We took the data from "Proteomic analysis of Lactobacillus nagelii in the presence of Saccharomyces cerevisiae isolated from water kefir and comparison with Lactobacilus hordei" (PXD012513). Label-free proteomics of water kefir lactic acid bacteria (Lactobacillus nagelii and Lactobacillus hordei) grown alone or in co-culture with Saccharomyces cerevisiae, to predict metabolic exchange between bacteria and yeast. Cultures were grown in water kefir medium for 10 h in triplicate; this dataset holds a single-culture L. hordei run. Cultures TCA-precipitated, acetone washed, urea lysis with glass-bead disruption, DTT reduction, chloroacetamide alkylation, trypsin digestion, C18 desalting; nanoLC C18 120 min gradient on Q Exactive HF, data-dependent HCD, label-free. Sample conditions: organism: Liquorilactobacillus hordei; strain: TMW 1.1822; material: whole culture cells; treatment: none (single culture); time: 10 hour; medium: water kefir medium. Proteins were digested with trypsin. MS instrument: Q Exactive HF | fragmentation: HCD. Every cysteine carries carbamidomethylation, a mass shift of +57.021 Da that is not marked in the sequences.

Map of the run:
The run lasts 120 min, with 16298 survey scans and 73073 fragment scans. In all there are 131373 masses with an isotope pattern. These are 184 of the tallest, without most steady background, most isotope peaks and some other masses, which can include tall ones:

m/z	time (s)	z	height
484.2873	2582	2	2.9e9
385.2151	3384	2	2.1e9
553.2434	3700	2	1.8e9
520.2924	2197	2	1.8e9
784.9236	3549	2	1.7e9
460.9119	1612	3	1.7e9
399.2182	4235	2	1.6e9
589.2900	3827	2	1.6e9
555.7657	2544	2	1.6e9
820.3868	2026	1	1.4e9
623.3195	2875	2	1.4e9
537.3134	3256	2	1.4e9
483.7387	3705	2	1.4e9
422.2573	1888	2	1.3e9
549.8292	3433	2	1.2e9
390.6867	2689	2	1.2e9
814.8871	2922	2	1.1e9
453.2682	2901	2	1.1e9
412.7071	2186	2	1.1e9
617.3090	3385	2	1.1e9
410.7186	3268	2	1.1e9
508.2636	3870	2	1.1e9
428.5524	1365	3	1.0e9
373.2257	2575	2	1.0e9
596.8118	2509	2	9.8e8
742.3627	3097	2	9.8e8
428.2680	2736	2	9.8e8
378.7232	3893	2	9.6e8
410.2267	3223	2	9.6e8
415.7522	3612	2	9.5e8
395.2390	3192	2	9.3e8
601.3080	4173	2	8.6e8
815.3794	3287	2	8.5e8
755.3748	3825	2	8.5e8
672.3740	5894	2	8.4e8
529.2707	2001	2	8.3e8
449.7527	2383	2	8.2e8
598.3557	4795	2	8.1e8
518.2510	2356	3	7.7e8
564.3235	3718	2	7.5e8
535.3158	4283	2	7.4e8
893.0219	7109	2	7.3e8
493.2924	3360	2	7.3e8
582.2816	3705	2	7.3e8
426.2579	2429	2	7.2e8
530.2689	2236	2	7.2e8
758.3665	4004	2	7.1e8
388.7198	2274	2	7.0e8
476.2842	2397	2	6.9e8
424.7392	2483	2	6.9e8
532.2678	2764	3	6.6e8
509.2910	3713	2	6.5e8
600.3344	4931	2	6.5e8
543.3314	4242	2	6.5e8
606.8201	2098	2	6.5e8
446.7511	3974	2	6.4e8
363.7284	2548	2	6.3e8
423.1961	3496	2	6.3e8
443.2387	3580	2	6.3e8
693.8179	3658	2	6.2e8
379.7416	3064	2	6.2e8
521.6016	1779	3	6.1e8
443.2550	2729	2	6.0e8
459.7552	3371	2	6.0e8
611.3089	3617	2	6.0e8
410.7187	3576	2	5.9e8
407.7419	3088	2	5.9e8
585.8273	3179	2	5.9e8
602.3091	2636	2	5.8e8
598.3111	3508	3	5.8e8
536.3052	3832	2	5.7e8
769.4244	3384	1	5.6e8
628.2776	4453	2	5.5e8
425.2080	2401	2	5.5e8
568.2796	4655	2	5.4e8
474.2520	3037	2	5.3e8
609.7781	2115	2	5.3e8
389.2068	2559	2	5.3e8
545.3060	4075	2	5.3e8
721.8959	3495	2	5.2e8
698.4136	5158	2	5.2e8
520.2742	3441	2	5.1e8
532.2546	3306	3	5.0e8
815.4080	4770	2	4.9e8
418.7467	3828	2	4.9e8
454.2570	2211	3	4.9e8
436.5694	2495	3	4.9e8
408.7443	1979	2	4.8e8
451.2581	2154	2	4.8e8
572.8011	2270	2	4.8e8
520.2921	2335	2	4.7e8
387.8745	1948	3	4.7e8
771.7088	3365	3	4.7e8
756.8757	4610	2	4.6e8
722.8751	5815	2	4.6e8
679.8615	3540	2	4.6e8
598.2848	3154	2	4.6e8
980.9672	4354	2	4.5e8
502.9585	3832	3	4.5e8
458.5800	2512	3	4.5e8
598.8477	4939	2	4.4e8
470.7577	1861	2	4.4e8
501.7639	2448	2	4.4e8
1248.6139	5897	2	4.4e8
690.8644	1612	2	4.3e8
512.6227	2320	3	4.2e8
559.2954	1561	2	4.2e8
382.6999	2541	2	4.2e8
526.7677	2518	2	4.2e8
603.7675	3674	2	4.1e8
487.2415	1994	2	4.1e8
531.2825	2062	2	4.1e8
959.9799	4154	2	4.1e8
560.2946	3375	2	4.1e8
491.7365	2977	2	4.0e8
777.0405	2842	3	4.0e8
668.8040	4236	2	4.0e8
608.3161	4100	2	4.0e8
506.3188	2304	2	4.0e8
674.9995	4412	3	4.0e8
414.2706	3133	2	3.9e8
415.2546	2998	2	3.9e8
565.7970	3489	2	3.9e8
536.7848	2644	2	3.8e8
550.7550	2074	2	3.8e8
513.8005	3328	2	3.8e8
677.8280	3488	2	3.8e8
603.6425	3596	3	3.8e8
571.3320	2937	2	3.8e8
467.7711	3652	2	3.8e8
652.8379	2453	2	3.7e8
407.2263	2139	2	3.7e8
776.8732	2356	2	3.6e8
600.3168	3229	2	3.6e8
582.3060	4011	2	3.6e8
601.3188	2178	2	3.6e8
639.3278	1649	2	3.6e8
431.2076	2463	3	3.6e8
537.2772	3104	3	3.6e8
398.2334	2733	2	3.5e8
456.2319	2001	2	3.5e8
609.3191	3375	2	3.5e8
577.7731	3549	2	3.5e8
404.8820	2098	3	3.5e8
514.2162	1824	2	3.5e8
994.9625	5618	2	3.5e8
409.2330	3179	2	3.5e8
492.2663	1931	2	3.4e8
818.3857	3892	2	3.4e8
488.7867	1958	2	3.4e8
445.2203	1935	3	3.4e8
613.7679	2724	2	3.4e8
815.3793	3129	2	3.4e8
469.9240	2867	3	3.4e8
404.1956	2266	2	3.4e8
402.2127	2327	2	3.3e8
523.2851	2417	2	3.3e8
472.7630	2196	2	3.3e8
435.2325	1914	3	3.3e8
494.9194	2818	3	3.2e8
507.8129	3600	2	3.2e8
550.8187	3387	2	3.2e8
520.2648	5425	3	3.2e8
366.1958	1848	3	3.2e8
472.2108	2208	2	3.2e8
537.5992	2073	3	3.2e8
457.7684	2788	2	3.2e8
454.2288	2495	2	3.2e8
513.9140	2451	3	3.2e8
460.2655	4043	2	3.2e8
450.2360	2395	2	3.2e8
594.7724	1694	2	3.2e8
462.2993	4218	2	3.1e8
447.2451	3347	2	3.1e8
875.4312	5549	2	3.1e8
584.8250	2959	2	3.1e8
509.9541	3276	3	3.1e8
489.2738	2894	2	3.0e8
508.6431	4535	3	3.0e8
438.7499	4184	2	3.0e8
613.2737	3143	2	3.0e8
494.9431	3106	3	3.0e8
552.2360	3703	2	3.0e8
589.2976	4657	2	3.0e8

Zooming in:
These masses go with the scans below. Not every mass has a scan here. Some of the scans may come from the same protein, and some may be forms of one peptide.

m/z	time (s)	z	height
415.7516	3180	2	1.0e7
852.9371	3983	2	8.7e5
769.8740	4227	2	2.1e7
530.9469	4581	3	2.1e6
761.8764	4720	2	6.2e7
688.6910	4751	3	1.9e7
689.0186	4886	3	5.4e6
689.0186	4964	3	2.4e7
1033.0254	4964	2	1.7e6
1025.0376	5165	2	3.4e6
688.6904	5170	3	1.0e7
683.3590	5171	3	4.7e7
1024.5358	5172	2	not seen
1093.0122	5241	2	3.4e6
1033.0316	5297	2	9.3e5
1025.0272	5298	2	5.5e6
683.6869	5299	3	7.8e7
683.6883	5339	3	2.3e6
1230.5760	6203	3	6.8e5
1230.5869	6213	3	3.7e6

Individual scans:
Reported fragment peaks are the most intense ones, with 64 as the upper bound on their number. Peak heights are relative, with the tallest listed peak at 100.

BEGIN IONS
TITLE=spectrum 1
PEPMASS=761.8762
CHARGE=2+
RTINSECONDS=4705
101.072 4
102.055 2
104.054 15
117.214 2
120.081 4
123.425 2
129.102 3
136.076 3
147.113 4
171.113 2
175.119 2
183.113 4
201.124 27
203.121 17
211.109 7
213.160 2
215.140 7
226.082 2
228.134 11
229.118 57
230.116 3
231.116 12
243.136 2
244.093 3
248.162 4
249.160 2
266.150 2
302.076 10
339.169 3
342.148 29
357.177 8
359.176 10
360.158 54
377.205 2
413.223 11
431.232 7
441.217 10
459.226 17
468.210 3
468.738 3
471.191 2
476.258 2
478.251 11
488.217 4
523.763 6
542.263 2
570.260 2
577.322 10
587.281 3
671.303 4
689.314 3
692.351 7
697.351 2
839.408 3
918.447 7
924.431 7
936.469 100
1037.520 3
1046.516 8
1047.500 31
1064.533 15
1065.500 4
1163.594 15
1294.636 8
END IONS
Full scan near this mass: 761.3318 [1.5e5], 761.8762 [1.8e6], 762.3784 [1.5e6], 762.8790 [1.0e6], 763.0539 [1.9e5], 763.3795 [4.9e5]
Assignments:
936.469,y8
229.118,b2
360.158,b3
1047.500,y9-17
342.148,b3-18
201.124,a2
459.226,b4
203.121,int(VM-28)
1064.533,y9
104.054,imm. M
1163.594,y10
231.116,int(VM)
228.134,int(VQ)
478.251,y4
441.217,b4-18
359.176,int(MVQ)
577.322,y5
1294.636,y11
1046.516,y9-18
211.109,b2-18
431.232,a4
918.447,y8-18
692.351,y6
523.763,y9-18^2
488.217,int(QPFD)
248.162,y2
120.081,imm. F
101.072,imm. Q
147.113,y1
587.281,b5
129.102,y1-18
839.408,y7
468.738,y8^2
689.314,int(PFDVTE)
102.055,a1
377.205,y3
570.260,b5-17
697.351,y12^2
Candidates, best first: {"EVMVQPFDVTETK": 0.99}
From: Small ribosomal subunit protein uS9 (rpsI, A0A3Q8CX02, Liquorilactobacillus hordei)

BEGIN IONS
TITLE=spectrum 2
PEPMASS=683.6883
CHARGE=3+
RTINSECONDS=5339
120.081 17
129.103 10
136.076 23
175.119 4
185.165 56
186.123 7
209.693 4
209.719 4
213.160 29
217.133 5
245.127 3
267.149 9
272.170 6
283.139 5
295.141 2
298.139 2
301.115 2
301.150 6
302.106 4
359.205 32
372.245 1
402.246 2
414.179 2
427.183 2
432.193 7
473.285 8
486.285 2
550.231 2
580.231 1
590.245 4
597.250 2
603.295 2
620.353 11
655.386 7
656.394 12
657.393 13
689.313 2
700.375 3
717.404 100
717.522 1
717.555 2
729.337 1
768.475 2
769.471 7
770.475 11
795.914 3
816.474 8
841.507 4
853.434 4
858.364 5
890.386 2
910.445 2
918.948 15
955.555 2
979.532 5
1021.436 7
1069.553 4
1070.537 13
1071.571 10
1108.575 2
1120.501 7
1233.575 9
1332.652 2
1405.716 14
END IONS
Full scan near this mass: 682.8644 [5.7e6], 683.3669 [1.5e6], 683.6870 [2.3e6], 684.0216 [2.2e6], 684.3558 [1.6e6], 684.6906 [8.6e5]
Assignments:
717.404,y6
185.165,a2
359.205,y6^2
213.160,b2
136.076,imm. Y
120.081,imm. F
918.948,y16^2
1405.716,y12
1070.537,b10
620.353,y5
1233.575,b11
473.285,y4
816.474,y7
432.193,int(MN(+0.98)GK)
186.123,int(GK)
301.150,int(N(+0.98)GK)
217.133,int(PF-28)
979.532,y8
175.119,y1
590.245,int(PAEEY)
853.434,y15^2
700.375,y6-17
795.914,y14^2
245.127,int(PF)
1332.652,b12
402.246,y3
689.313,int(PAEEYV)
1108.575,y9
427.183,int(PAEE)
298.139,int(PAE)
910.445,y16-17^2
Candidates, best first: {"IVMN(+0.98)GKPAEEYVPFANLR": 0.99}
From: Small ribosomal subunit protein uS9 (rpsI, A0A3Q8CX02, Liquorilactobacillus hordei)

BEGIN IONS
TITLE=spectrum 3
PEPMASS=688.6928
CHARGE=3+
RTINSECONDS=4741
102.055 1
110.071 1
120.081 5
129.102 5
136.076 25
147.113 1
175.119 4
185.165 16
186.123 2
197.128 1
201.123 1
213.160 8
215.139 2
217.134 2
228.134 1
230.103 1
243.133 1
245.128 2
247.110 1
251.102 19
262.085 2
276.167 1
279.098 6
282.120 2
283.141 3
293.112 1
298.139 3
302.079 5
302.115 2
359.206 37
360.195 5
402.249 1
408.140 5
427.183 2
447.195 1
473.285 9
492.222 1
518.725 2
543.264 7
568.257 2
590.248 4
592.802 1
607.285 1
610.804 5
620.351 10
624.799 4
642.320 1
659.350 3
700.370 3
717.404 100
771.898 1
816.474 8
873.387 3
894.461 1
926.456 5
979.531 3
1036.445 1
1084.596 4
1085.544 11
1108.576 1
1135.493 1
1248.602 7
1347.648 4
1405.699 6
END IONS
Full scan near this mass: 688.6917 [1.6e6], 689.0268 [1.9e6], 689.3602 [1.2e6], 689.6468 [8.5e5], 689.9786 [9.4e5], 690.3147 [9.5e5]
Against scan 2, the neutral mass is about 15.01 Da heavier. Shared peaks include that scan's y4, y5, y6, y6^2, y7, y8, y9 and y12. Shifted by that mass, divided by the ion's charge: scan 2's b10 to 1085.544, b11 to 1248.602, b12 to 1347.648, y16^2 to 926.456.
Assignments:
717.404,y6
359.206,y6^2
136.076,imm. Y
185.165,a2
1085.544,b10
620.351,y5
473.285,y4
213.160,b2
816.474,y7
543.264,b10^2
1248.602,b11
1405.699,y12
120.081,imm. F
360.195,b3
926.456,y16^2
610.804,y10-17^2
1347.648,b12
624.799,b11^2
175.119,y1
590.248,int(PAEEY)
659.350,b6
298.139,int(PAE)
979.531,y8
700.370,y6-17
427.183,int(PAEE)
262.085,int(M(+15.99)N)
245.128,int(PF)
186.123,int(GK)
217.134,int(PF-28)
642.320,b6-17
402.249,y3
1108.576,y9
102.055,imm. E
293.112,int(EY)
894.461,y16-64^2
247.110,int(VM(+15.99))
228.134,int(NL)
197.128,int(VP)
Candidates, best first: {"IVM(+15.99)NGKPAEEYVPFANLR": 0.99}
From: Small ribosomal subunit protein uS9 (rpsI, A0A3Q8CX02, Liquorilactobacillus hordei)

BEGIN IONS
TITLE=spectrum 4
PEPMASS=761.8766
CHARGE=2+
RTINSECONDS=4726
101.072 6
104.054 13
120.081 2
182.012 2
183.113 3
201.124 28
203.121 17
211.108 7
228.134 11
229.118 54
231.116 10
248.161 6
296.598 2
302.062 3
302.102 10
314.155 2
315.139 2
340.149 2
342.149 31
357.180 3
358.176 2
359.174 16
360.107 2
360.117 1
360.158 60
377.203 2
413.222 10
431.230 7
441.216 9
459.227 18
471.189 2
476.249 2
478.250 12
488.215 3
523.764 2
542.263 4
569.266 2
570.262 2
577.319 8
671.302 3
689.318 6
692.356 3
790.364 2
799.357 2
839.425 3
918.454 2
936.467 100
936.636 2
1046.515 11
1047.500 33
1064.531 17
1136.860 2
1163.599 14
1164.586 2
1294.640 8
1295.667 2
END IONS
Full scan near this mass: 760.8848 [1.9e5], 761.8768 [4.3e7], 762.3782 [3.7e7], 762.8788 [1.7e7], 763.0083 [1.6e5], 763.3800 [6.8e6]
The same precursor as scan 1 and at about the same time. The peaks in common include scan 1's y2, y3, y4, y5, y8, y9, y10 and y11.
Assignments:
936.467,y8
360.158,b3
229.118,b2
1047.500,y9-17
342.149,b3-18
201.124,a2
459.227,b4
1064.531,y9
203.121,int(VM-28)
359.174,int(MVQ)
1163.599,y10
104.054,imm. M
478.250,y4
1046.515,y9-18
228.134,int(VQ)
231.116,int(VM)
441.216,b4-18
1294.640,y11
577.319,y5
211.108,b2-18
431.230,a4
248.161,y2
689.318,int(PFDVTE)
101.072,imm. Q
488.215,int(QPFD)
570.262,b5-17
523.764,y9-18^2
918.454,y8-18
377.203,y3
120.081,imm. F
Candidates, best first: {"EVMVQPFDVTETK": 0.99}
From: Small ribosomal subunit protein uS9 (rpsI, A0A3Q8CX02, Liquorilactobacillus hordei)

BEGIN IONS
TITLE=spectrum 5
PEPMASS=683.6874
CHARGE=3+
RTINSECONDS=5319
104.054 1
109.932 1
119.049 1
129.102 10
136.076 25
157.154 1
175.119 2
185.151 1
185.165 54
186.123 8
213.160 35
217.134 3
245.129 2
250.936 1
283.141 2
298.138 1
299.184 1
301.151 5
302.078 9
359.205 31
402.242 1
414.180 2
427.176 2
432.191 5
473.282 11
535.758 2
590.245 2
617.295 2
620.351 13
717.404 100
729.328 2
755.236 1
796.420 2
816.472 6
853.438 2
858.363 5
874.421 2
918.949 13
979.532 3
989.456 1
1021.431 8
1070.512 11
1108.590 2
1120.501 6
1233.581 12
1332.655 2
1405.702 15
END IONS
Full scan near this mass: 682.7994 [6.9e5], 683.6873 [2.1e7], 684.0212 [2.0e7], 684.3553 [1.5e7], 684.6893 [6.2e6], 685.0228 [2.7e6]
Same precursor as scan 2 and at about the same time. Recurring here: that scan's y6, y6^2, y7, y8, y9, y12, y15^2 and y16^2.
Assignments:
717.404,y6
185.165,a2
213.160,b2
359.205,y6^2
136.076,imm. Y
1405.702,y12
918.949,y16^2
620.351,y5
1233.581,b11
473.282,y4
1070.512,b10
186.123,int(GK)
816.472,y7
432.191,int(MN(+0.98)GK)
301.151,int(N(+0.98)GK)
217.134,int(PF-28)
979.532,y8
590.245,int(PAEEY)
175.119,y1
1332.655,b12
853.438,y15^2
245.129,int(PF)
1108.590,y9
617.295,b11^2
535.758,b10^2
104.054,imm. M
298.138,int(PAE)
402.242,y3
Candidates, best first: {"IVMN(+0.98)GKPAEEYVPFANLR": 0.90}
From: Small ribosomal subunit protein uS9 (rpsI, A0A3Q8CX02, Liquorilactobacillus hordei)

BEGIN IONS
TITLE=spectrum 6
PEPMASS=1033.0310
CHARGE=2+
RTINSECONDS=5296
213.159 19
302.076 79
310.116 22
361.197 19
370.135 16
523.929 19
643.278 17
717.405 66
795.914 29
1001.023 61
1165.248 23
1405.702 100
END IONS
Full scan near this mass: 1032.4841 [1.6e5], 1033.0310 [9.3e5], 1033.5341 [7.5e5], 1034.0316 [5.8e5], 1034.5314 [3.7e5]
Assignments:
1405.702,y12
717.405,y6
795.914,y14^2
213.159,b2
Candidates, best first: {"IVM(+15.99)NGKPAEEYVPFANLR isolated at M+1": 0.35, "IVM(+15.99)N(+0.98)GKPAEEYVPFANLR": 0.20}
From: Small ribosomal subunit protein uS9 (rpsI, A0A3Q8CX02, Liquorilactobacillus hordei), if the peptide is right

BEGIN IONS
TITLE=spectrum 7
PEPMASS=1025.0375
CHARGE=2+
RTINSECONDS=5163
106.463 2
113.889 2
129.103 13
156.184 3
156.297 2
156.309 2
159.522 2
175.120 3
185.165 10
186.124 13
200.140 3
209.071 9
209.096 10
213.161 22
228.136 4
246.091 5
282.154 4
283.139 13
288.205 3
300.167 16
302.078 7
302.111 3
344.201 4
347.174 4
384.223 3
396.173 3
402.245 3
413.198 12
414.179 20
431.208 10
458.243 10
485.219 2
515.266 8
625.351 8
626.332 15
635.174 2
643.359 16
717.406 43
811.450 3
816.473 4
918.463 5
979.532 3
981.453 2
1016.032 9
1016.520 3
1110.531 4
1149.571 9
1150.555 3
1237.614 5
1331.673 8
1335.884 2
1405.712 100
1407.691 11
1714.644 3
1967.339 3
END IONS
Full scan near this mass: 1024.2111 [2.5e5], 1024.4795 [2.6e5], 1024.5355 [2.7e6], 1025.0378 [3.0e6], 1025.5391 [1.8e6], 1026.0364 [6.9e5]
Assignments:
1405.712,y12
717.406,y6
213.161,b2
643.359,b6
300.167,int(NGK)
626.332,b6-17
186.124,int(GK)
458.243,b4
185.165,a2
431.208,int(MNGK)
1016.032,precursor-17^2
625.351,b6-18
1331.673,b12
515.266,b5
246.091,int(MN)
918.463,y16^2
1237.614,y10
816.473,y7
344.201,b3
228.136,int(NL)
175.120,y1
288.205,y2
402.245,y3
200.140,int(NL-28)
811.450,b8
979.532,y8
Candidates, best first: {"IVMNGKPAEEYVPFANLR isolated at M+1": 0.99}
From: Small ribosomal subunit protein uS9 (rpsI, A0A3Q8CX02, Liquorilactobacillus hordei)

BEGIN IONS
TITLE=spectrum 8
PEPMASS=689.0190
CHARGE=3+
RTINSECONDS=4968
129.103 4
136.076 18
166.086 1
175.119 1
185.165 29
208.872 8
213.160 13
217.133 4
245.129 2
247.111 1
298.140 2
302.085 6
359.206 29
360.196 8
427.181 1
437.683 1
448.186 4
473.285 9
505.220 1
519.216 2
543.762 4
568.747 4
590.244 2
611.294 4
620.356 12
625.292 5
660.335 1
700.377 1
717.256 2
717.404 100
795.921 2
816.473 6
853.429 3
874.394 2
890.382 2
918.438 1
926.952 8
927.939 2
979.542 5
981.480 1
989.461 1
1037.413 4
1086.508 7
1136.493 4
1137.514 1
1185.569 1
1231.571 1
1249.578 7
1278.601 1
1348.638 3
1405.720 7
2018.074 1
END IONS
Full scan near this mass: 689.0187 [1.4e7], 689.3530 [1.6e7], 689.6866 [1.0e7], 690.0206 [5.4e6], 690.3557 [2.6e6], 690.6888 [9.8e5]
Against scan 3, this peptide measures about 0.98 Da heavier. The peaks in common include scan 3's y1, y4, y5, y6, y6^2, y7, y8 and y12. Shifted by that mass, divided by the ion's charge: that scan's b6 to 660.335, b10 to 1086.508, b10^2 to 543.762, b11 to 1249.578, b11^2 to 625.292.
Assignments:
717.404,y6
185.165,a2
359.206,y6^2
136.076,imm. Y
213.160,b2
620.356,y5
473.285,y4
360.196,b3
926.952,y16^2
1086.508,b10
1249.578,b11
1405.720,y12
816.473,y7
625.292,b11^2
979.542,y8
543.762,b10^2
217.133,int(PF-28)
448.186,int(M(+15.99)N(+0.98)GK)
1348.638,b12
853.429,y15^2
795.921,y14^2
590.244,int(PAEEY)
298.140,int(PAE)
245.129,int(PF)
427.181,int(PAEE)
700.377,y6-17
660.335,b6
1231.571,b11-18
247.111,int(VM(+15.99))
175.119,y1
918.438,y16-17^2
Candidates, best first: {"IVM(+15.99)N(+0.98)GKPAEEYVPFANLR": 0.99}
From: Small ribosomal subunit protein uS9 (rpsI, A0A3Q8CX02, Liquorilactobacillus hordei)

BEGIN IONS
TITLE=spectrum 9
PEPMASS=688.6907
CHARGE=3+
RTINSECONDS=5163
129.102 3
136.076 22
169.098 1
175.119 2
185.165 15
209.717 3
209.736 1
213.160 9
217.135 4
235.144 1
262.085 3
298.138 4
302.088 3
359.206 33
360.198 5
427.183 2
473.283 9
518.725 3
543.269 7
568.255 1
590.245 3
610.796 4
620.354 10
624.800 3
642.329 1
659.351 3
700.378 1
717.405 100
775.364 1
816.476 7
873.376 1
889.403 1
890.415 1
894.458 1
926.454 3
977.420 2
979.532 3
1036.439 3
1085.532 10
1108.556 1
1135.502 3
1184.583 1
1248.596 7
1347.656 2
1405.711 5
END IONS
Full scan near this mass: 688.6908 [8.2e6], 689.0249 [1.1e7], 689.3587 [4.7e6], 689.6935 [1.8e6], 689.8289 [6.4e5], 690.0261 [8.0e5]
The same precursor as scan 3, but 7 min later. The peaks in common include that scan's y4, y5, y6, y6^2, y7, y8, y12 and y16^2.
Assignments:
717.405,y6
359.206,y6^2
136.076,imm. Y
185.165,a2
620.354,y5
1085.532,b10
213.160,b2
473.283,y4
543.269,b10^2
1248.596,b11
816.476,y7
1405.711,y12
360.198,b3
610.796,y10-17^2
298.138,int(PAE)
926.454,y16^2
979.532,y8
659.351,b6
590.245,int(PAEEY)
262.085,int(M(+15.99)N)
624.800,b11^2
427.183,int(PAEE)
175.119,y1
1347.656,b12
642.329,b6-17
894.458,y16-64^2
169.098,int(PA)
700.378,y6-17
Candidates, best first: {"IVM(+15.99)NGKPAEEYVPFANLR": 0.99}
From: Small ribosomal subunit protein uS9 (rpsI, A0A3Q8CX02, Liquorilactobacillus hordei)

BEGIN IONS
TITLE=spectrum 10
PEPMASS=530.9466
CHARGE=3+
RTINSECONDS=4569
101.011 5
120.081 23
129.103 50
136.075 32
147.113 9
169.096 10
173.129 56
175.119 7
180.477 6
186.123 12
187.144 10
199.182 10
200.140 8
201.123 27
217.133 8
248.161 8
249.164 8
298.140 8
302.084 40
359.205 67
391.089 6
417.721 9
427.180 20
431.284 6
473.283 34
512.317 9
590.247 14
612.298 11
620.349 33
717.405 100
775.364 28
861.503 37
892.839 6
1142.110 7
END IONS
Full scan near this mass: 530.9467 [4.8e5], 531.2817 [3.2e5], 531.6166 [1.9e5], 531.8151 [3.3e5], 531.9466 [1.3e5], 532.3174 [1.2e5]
Compared with scan 5, this peptide measures about 458.22 Da lighter. Shared peaks include scan 5's y1, y4, y5, y6 and y6^2. Shifted by that mass: scan 5's b10 to 612.298 (b6 here), b11 to 775.364 (b7 here).
Assignments:
717.405,y6
359.205,y6^2
473.283,y4
620.349,y5
136.075,imm. Y
775.364,b7
120.081,imm. F
427.180,int(PAEE)
590.247,int(PAEEY)
186.123,b2
612.298,b6
169.096,b2-17
298.140,b6-17^2
175.119,y1
Candidates, best first: {"GKPAEEYVPFANLR": 0.99}
From: Small ribosomal subunit protein uS9 (rpsI, A0A3Q8CX02, Liquorilactobacillus hordei)

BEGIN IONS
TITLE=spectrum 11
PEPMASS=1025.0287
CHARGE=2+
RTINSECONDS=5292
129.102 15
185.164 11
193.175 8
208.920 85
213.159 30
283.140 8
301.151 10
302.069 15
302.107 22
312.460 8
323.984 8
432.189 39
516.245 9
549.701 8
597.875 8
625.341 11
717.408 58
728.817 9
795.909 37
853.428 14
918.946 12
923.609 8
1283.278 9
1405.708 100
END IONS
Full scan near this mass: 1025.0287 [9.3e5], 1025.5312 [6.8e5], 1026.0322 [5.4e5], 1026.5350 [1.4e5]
The same neutral mass as scan 2, in a different charge state. The peaks in common include that scan's b2, y6, y12, y14^2, y15^2 and y16^2.
Assignments:
1405.708,y12
717.408,y6
432.189,int(MN(+0.98)GK)
795.909,y14^2
213.159,b2
853.428,y15^2
918.946,y16^2
185.164,a2
301.151,int(N(+0.98)GK)
516.245,b5
Candidates, best first: {"IVMN(+0.98)GKPAEEYVPFANLR": 0.90}
From: Small ribosomal subunit protein uS9 (rpsI, A0A3Q8CX02, Liquorilactobacillus hordei)

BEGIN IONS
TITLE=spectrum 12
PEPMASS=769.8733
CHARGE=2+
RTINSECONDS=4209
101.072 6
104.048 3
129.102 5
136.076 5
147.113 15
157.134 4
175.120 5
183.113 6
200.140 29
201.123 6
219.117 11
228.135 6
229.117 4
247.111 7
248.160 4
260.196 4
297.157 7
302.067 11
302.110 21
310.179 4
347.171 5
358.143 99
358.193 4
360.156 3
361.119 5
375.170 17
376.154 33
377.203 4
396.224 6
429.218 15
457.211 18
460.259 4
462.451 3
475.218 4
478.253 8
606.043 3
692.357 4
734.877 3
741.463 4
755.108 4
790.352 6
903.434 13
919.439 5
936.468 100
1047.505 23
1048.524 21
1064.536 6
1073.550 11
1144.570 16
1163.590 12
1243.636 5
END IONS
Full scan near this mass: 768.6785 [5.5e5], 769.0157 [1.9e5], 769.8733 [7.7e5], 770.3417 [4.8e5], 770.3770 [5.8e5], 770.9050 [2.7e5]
Against scan 4, this peptide measures about 15.99 Da heavier. The peaks in common include scan 4's b2, y2, y3, y4, y8, y9 and y10. Moved by the same mass: that scan's b3 to 376.154, b4 to 475.218.
Assignments:
936.468,y8
358.143,b3-18
376.154,b3
200.140,int(VQ-28)
1047.505,y9-17
457.211,b4-18
375.170,int(M(+15.99)VQ)
147.113,y1
1163.590,y10
219.117,int(VM(+15.99)-28)
478.253,y4
247.111,int(VM(+15.99))
101.072,imm. Q
201.123,a2
228.135,int(VQ)
1064.536,y9
129.102,y1-18
919.439,y8-17
692.357,y6
248.160,y2
229.117,b2
475.218,b4
377.203,y3
360.156,int(PFD)
Candidates, best first: {"EVM(+15.99)VQPFDVTETK": 0.99}
From: Small ribosomal subunit protein uS9 (rpsI, A0A3Q8CX02, Liquorilactobacillus hordei)

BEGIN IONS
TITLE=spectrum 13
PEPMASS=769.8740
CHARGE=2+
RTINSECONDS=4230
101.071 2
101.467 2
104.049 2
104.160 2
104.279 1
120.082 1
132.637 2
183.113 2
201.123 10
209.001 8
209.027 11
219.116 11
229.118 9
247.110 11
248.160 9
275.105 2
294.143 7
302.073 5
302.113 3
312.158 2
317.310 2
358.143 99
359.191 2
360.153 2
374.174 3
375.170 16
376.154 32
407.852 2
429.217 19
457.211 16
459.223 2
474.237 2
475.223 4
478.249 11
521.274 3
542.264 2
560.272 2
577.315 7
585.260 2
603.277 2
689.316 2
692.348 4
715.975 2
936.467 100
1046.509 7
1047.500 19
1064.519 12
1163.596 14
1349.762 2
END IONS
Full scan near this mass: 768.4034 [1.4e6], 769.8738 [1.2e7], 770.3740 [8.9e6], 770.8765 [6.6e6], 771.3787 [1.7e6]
Same precursor as scan 12 and at about the same time. Recurring here: scan 12's b3, b4, y2, y4, y6, y8, y9 and y10.
Assignments:
936.467,y8
358.143,b3-18
376.154,b3
1047.500,y9-17
375.170,int(M(+15.99)VQ)
457.211,b4-18
1163.596,y10
1064.519,y9
247.110,int(VM(+15.99))
478.249,y4
219.116,int(VM(+15.99)-28)
201.123,a2
229.118,b2
248.160,y2
1046.509,y9-18
577.315,y5
475.223,b4
692.348,y6
360.153,int(PFD)
359.191,y3-18
101.071,imm. Q
459.223,int(PFDV)
603.277,b5
689.316,int(PFDVTE)
560.272,int(PFDVT)
474.237,int(VM(+15.99)VQ)
312.158,b3-64
120.082,imm. F
Candidates, best first: {"EVM(+15.99)VQPFDVTETK": 0.99}
From: Small ribosomal subunit protein uS9 (rpsI, A0A3Q8CX02, Liquorilactobacillus hordei)

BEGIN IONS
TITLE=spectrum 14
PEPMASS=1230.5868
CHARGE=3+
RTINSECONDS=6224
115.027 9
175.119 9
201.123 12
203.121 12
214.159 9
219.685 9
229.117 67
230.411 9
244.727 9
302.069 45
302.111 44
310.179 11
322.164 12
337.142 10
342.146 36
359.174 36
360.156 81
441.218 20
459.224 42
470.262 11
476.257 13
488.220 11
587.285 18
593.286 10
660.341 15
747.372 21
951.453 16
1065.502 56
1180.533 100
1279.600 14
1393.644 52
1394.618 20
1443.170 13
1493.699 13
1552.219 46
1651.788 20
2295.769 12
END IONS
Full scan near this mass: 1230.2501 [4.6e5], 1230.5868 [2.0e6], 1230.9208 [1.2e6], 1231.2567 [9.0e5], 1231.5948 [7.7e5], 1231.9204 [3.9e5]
Compared with scan 4, this peptide measures about 2167.00 Da heavier. The peaks in common include that scan's b2, b3 and b4.
Assignments:
1180.533,y13
360.156,b3
229.117,b2
1065.502,y12
1552.219,y30^2
459.224,b4
359.174,int(MVQ)
342.146,b3-18
747.372,y8
441.218,b4-18
1394.618,y15
587.285,b5
951.453,y10
660.341,y7
1279.600,y14
1493.699,y16
201.123,a2
322.164,y7-17^2
175.119,y1
Candidates, best first: {"EVMVQPFDVTETKDSYDVLVN(+0.98)VDGGGFSGQAGATR": 0.70, "EVMVQPFDVTETKDSYDVLVNVDGGGFSGQAGATR isolated at M+1": 0.20}
From: Small ribosomal subunit protein uS9 (rpsI, A0A3Q8CX02, Liquorilactobacillus hordei)

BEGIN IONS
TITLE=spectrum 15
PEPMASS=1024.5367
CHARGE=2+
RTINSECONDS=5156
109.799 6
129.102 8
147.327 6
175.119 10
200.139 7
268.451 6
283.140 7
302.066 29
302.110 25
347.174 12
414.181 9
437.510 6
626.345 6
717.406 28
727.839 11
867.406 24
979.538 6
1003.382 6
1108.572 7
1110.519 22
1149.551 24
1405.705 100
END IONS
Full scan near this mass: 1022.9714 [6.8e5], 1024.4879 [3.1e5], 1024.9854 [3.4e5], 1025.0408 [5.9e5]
Relative to scan 5, the neutral mass is about 0.98 Da lighter. Recurring here: that scan's y1, y6, y8, y9 and y12.
Assignments:
1405.705,y12
717.406,y6
175.119,y1
1108.572,y9
979.538,y8
Candidates, best first: {"IVMNGKPAEEYVPFANLR": 0.90}
From: Small ribosomal subunit protein uS9 (rpsI, A0A3Q8CX02, Liquorilactobacillus hordei)

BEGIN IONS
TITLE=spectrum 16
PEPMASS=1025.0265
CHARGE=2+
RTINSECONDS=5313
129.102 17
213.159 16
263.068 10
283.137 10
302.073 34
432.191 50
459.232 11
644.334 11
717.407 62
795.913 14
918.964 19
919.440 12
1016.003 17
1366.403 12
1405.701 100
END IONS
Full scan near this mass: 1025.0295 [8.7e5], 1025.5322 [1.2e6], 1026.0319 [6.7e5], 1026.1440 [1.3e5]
The same neutral mass as scan 5, at another charge and at about the same time. The peaks in common include scan 5's b2, y6, y12 and y16^2.
Assignments:
1405.701,y12
717.407,y6
432.191,int(MN(+0.98)GK)
918.964,y16^2
1016.003,precursor-18^2
213.159,b2
795.913,y14^2
644.334,b6
459.232,b4
Candidates, best first: {"IVMN(+0.98)GKPAEEYVPFANLR": 0.60}
From: Small ribosomal subunit protein uS9 (rpsI, A0A3Q8CX02, Liquorilactobacillus hordei), if the peptide is right

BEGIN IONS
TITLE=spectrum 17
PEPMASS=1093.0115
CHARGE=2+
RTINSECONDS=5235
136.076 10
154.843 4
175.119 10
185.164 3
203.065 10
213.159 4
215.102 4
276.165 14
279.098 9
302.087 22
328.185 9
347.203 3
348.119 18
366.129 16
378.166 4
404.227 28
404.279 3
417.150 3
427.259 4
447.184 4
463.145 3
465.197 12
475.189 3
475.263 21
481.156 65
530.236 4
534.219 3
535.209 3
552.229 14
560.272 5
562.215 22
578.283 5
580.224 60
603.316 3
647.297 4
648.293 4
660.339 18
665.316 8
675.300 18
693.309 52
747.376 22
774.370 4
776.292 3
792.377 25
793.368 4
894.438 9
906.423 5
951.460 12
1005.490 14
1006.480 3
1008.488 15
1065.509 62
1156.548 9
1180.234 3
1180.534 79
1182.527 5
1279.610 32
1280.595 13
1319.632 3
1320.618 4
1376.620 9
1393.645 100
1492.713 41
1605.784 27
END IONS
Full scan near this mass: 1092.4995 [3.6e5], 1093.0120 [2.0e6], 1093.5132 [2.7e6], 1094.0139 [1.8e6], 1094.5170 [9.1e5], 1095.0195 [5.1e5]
Assignments:
1393.645,y15
1180.534,y13
481.156,b4
1065.509,y12
580.224,b5
693.309,b6
1492.713,y16
1279.610,y14
404.227,y4
1605.784,y17
792.377,b7
747.376,y8
562.215,b5-18
475.263,y5
675.300,b6-18
660.339,y7
348.119,b3-18
366.129,b3
1008.488,y11
552.229,a5
276.165,y2
1005.490,b9
465.197,int(SYDV)
951.460,y10
175.119,y1
136.076,imm. Y
203.065,b2
328.185,int(DVL)
1376.620,y15-17
279.098,int(YD)
894.438,y9
665.316,a6
906.423,b8
215.102,int(DV)
213.159,int(VL)
378.166,int(YDV)
774.370,b7-18
347.203,y3
185.164,int(VL-28)
463.145,b4-18
603.316,y6
Candidates, best first: {"DSYDVLVNVDGGGFSGQAGATR": 0.99}
From: Small ribosomal subunit protein uS9 (rpsI, A0A3Q8CX02, Liquorilactobacillus hordei)

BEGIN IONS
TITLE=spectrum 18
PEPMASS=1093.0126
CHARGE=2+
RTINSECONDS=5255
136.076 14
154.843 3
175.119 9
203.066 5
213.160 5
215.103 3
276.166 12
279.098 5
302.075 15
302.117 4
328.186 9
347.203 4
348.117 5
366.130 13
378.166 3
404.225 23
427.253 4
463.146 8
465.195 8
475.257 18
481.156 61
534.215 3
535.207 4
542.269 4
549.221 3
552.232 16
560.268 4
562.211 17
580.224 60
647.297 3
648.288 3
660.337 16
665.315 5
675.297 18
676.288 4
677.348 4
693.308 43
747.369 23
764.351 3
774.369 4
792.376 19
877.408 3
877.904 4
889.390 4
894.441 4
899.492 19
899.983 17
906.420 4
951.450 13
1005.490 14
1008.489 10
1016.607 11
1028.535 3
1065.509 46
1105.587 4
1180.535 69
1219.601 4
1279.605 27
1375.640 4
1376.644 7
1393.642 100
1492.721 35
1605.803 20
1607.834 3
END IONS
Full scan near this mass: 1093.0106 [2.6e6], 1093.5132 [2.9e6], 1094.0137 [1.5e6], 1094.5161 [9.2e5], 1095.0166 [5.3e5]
The same precursor as scan 17 and at about the same time. Recurring here: that scan's y9, y11, y12, y13, y14, y15, y16 and y17.
Assignments:
1393.642,y15
1180.535,y13
481.156,b4
580.224,b5
1065.509,y12
693.308,b6
1492.721,y16
1279.605,y14
747.369,y8
404.225,y4
1605.803,y17
792.376,b7
675.297,b6-18
475.257,y5
562.211,b5-18
660.337,y7
552.232,a5
1005.490,b9
136.076,imm. Y
366.130,b3
276.166,y2
1008.489,y11
328.186,int(DVL)
175.119,y1
465.195,int(SYDV)
463.146,b4-18
203.066,b2
279.098,int(YD)
348.117,b3-18
213.160,int(VL)
665.315,a6
894.441,y9
906.420,b8
347.203,y3
427.253,int(DVLV)
889.390,b8-17
1375.640,y15-18
774.369,b7-18
378.166,int(YDV)
877.408,y9-17
215.103,int(DV)
Candidates, best first: {"DSYDVLVNVDGGGFSGQAGATR": 0.99}
From: Small ribosomal subunit protein uS9 (rpsI, A0A3Q8CX02, Liquorilactobacillus hordei)

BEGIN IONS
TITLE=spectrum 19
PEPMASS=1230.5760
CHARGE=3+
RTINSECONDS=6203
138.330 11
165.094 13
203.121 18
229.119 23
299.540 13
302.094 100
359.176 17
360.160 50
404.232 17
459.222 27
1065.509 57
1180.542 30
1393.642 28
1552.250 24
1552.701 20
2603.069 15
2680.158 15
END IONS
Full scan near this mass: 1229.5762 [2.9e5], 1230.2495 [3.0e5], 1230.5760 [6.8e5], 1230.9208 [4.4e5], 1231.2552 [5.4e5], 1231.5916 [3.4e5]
Assignments:
1065.509,y12
360.160,b3
1180.542,y13
459.222,b4
1552.250,y30^2
229.119,b2
359.176,int(MVQ)
404.232,y4
Candidates, best first: {"EVMVQPFDVTETKDSYDVLVN(+0.98)VDGGGFSGQAGATR": 0.20, "EVMVQ(+0.98)PFDVTETKDSYDVLVNVDGGGFSGQAGATR": 0.20, "EVMVQPFDVTETKDSYDVLVNVDGGGFSGQAGATR isolated at M+1": 0.15}
From: Small ribosomal subunit protein uS9 (rpsI, A0A3Q8CX02, Liquorilactobacillus hordei), if the peptide is right

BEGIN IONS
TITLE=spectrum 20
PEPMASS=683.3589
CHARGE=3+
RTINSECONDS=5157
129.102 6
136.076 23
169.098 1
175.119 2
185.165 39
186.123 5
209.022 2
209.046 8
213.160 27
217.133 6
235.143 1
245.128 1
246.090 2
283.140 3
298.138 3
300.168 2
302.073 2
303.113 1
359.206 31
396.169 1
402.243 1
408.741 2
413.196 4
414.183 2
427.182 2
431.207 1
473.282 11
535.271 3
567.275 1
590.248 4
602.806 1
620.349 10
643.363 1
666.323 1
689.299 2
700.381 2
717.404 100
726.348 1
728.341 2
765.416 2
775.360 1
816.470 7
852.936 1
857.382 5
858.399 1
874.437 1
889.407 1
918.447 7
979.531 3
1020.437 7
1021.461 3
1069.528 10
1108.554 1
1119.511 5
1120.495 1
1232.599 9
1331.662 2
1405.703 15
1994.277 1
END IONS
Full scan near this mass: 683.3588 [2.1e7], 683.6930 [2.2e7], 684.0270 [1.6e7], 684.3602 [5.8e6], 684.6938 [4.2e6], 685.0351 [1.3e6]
The same neutral mass as scan 15, in a different charge state and at about the same time. Shared peaks include that scan's y1, y6, y8 and y12.
Assignments:
717.404,y6
185.165,a2
359.206,y6^2
213.160,b2
136.076,imm. Y
1405.703,y12
473.282,y4
620.349,y5
1069.528,b10
1232.599,b11
918.447,y16^2
816.470,y7
217.133,int(PF-28)
186.123,int(GK)
590.248,int(PAEEY)
535.271,b10^2
979.531,y8
298.138,int(PAE)
175.119,y1
700.381,y6-17
1331.662,b12
427.182,int(PAEE)
246.090,int(MN)
300.168,int(NGK)
408.741,y7^2
431.207,int(MNGK)
245.128,int(PF)
402.243,y3
852.936,y15^2
303.113,int(MNG)
169.098,int(PA)
643.363,b6
Candidates, best first: {"IVMNGKPAEEYVPFANLR": 0.99}
From: Small ribosomal subunit protein uS9 (rpsI, A0A3Q8CX02, Liquorilactobacillus hordei)

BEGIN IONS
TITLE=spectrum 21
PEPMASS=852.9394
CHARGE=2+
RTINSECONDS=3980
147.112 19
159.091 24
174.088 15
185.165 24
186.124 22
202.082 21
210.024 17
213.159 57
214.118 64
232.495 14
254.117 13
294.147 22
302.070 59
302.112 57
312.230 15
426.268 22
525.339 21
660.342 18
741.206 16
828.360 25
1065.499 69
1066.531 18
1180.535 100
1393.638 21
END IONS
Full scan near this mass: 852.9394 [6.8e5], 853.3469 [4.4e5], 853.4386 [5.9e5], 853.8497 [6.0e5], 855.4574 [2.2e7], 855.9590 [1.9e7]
Against scan 17, the neutral mass is about 480.14 Da lighter. The peaks in common include that scan's y7, y12, y13 and y15. Moved by the same mass: that scan's b6 to 213.159 (b2 here), b7 to 312.230 (b3 here), b8 to 426.268 (b4 here), b9 to 525.339 (b5 here).
Assignments:
1180.535,y13
1065.499,y12
214.118,int(VN)
213.159,b2
185.165,a2
426.268,b4
186.124,int(VN-28)
525.339,b5
1393.638,y15
660.342,y7
312.230,b3
Candidates, best first: {"VLVNVDGGGFSGQAGATR": 0.90}
From: Small ribosomal subunit protein uS9 (rpsI, A0A3Q8CX02, Liquorilactobacillus hordei)

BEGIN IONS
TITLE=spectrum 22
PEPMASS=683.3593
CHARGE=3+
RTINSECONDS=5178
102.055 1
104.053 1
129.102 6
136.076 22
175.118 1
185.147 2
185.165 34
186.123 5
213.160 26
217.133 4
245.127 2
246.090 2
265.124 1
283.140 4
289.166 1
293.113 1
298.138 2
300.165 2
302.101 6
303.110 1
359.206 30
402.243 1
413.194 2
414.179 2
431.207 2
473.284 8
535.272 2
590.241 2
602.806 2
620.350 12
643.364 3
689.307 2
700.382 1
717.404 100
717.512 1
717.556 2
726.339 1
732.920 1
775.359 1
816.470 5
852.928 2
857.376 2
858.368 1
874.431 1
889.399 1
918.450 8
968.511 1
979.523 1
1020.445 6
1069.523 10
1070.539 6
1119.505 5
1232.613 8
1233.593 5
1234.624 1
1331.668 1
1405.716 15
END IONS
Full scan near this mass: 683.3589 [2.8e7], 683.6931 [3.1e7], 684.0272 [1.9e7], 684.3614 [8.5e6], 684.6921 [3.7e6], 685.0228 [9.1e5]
Same precursor as scan 20 and at about the same time. Shared peaks include scan 20's y5, y6, y6^2, y7, y8, y12, y15^2 and y16^2.
Assignments:
717.404,y6
185.165,a2
359.206,y6^2
213.160,b2
136.076,imm. Y
1405.716,y12
620.350,y5
1069.523,b10
473.284,y4
918.450,y16^2
1232.613,b11
816.470,y7
186.123,int(GK)
217.133,int(PF-28)
643.364,b6
246.090,int(MN)
535.272,b10^2
300.165,int(NGK)
852.928,y15^2
431.207,int(MNGK)
245.127,int(PF)
298.138,int(PAE)
104.053,imm. M
700.382,y6-17
102.055,imm. E
303.110,int(MNG)
1331.668,b12
979.523,y8
175.118,y1
293.113,int(EY)
402.243,y3
Candidates, best first: {"IVMNGKPAEEYVPFANLR": 0.99}
From: Small ribosomal subunit protein uS9 (rpsI, A0A3Q8CX02, Liquorilactobacillus hordei)

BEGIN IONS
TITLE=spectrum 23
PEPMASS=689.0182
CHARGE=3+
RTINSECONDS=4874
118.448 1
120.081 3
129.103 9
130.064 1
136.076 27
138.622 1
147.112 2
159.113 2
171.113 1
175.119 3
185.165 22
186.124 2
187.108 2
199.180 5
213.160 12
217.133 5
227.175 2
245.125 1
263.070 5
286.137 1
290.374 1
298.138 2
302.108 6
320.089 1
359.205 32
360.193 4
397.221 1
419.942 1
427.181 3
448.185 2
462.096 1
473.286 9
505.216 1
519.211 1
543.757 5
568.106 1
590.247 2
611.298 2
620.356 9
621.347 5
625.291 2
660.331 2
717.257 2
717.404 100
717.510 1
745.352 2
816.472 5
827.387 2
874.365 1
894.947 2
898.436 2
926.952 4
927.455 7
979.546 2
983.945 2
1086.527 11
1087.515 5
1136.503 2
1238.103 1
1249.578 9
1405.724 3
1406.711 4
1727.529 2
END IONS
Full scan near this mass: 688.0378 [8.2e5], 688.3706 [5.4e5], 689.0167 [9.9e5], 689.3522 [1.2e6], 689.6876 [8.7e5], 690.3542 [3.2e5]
Same precursor as scan 8, but 2 min earlier. Shared peaks include that scan's y4, y5, y6, y6^2, y7, y8, y12 and y16^2.
Assignments:
717.404,y6
359.205,y6^2
136.076,imm. Y
185.165,a2
213.160,b2
1086.527,b10
1249.578,b11
620.356,y5
473.286,y4
927.455,y16^2 iso1
816.472,y7
263.070,int(M(+15.99)N(+0.98))
543.757,b10^2
926.952,y16^2
360.193,b3
1405.724,y12
427.181,int(PAEE)
120.081,imm. F
175.119,y1
979.546,y8
298.138,int(PAE)
448.185,int(M(+15.99)N(+0.98)GK)
590.247,int(PAEEY)
186.124,int(GK)
894.947,y16-64^2
625.291,b11^2
660.331,b6
320.089,int(M(+15.99)N(+0.98)G)
Candidates, best first: {"IVM(+15.99)N(+0.98)GKPAEEYVPFANLR": 0.95}
From: Small ribosomal subunit protein uS9 (rpsI, A0A3Q8CX02, Liquorilactobacillus hordei)

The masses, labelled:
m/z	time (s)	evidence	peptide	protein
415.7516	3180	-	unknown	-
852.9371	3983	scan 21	VLVNVDGGGFSGQAGATR	rpsI
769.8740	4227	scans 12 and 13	EVM(+15.99)VQPFDVTETK	rpsI
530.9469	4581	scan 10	GKPAEEYVPFANLR	rpsI
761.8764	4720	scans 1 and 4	EVMVQPFDVTETK	rpsI
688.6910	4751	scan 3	IVM(+15.99)NGKPAEEYVPFANLR	rpsI
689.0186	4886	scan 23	IVM(+15.99)N(+0.98)GKPAEEYVPFANLR	rpsI
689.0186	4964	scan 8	IVM(+15.99)N(+0.98)GKPAEEYVPFANLR	rpsI
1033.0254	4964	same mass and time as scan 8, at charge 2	IVM(+15.99)N(+0.98)GKPAEEYVPFANLR	rpsI
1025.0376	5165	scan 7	IVMNGKPAEEYVPFANLR isolated at M+1	rpsI
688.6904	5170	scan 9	IVM(+15.99)NGKPAEEYVPFANLR	rpsI
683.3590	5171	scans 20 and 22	IVMNGKPAEEYVPFANLR	rpsI
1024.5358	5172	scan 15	IVMNGKPAEEYVPFANLR	rpsI
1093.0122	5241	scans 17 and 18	DSYDVLVNVDGGGFSGQAGATR	rpsI
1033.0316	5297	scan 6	IVM(+15.99)NGKPAEEYVPFANLR isolated at M+1 (only a guess)	rpsI, if the peptide is right
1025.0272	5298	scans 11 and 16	IVMN(+0.98)GKPAEEYVPFANLR	rpsI
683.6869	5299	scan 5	IVMN(+0.98)GKPAEEYVPFANLR	rpsI
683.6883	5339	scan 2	IVMN(+0.98)GKPAEEYVPFANLR	rpsI
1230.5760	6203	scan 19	EVMVQPFDVTETKDSYDVLVN(+0.98)VDGGGFSGQAGATR (only a guess)	rpsI, if the peptide is right
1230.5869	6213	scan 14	EVMVQPFDVTETKDSYDVLVN(+0.98)VDGGGFSGQAGATR (uncertain)	rpsI

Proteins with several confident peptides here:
- Scans 1, 2, 3, 4, 5, 7, 8, 9, 10, 11, 12, 13, 14, 15, 17, 18, 20, 21, 22 and 23: 6 peptides of Small ribosomal subunit protein uS9 (rpsI, A0A3Q8CX02, Liquorilactobacillus hordei). These scans cover residues 28-80 of its 130 residues. Scans 6, 16 and 19 may belong here too.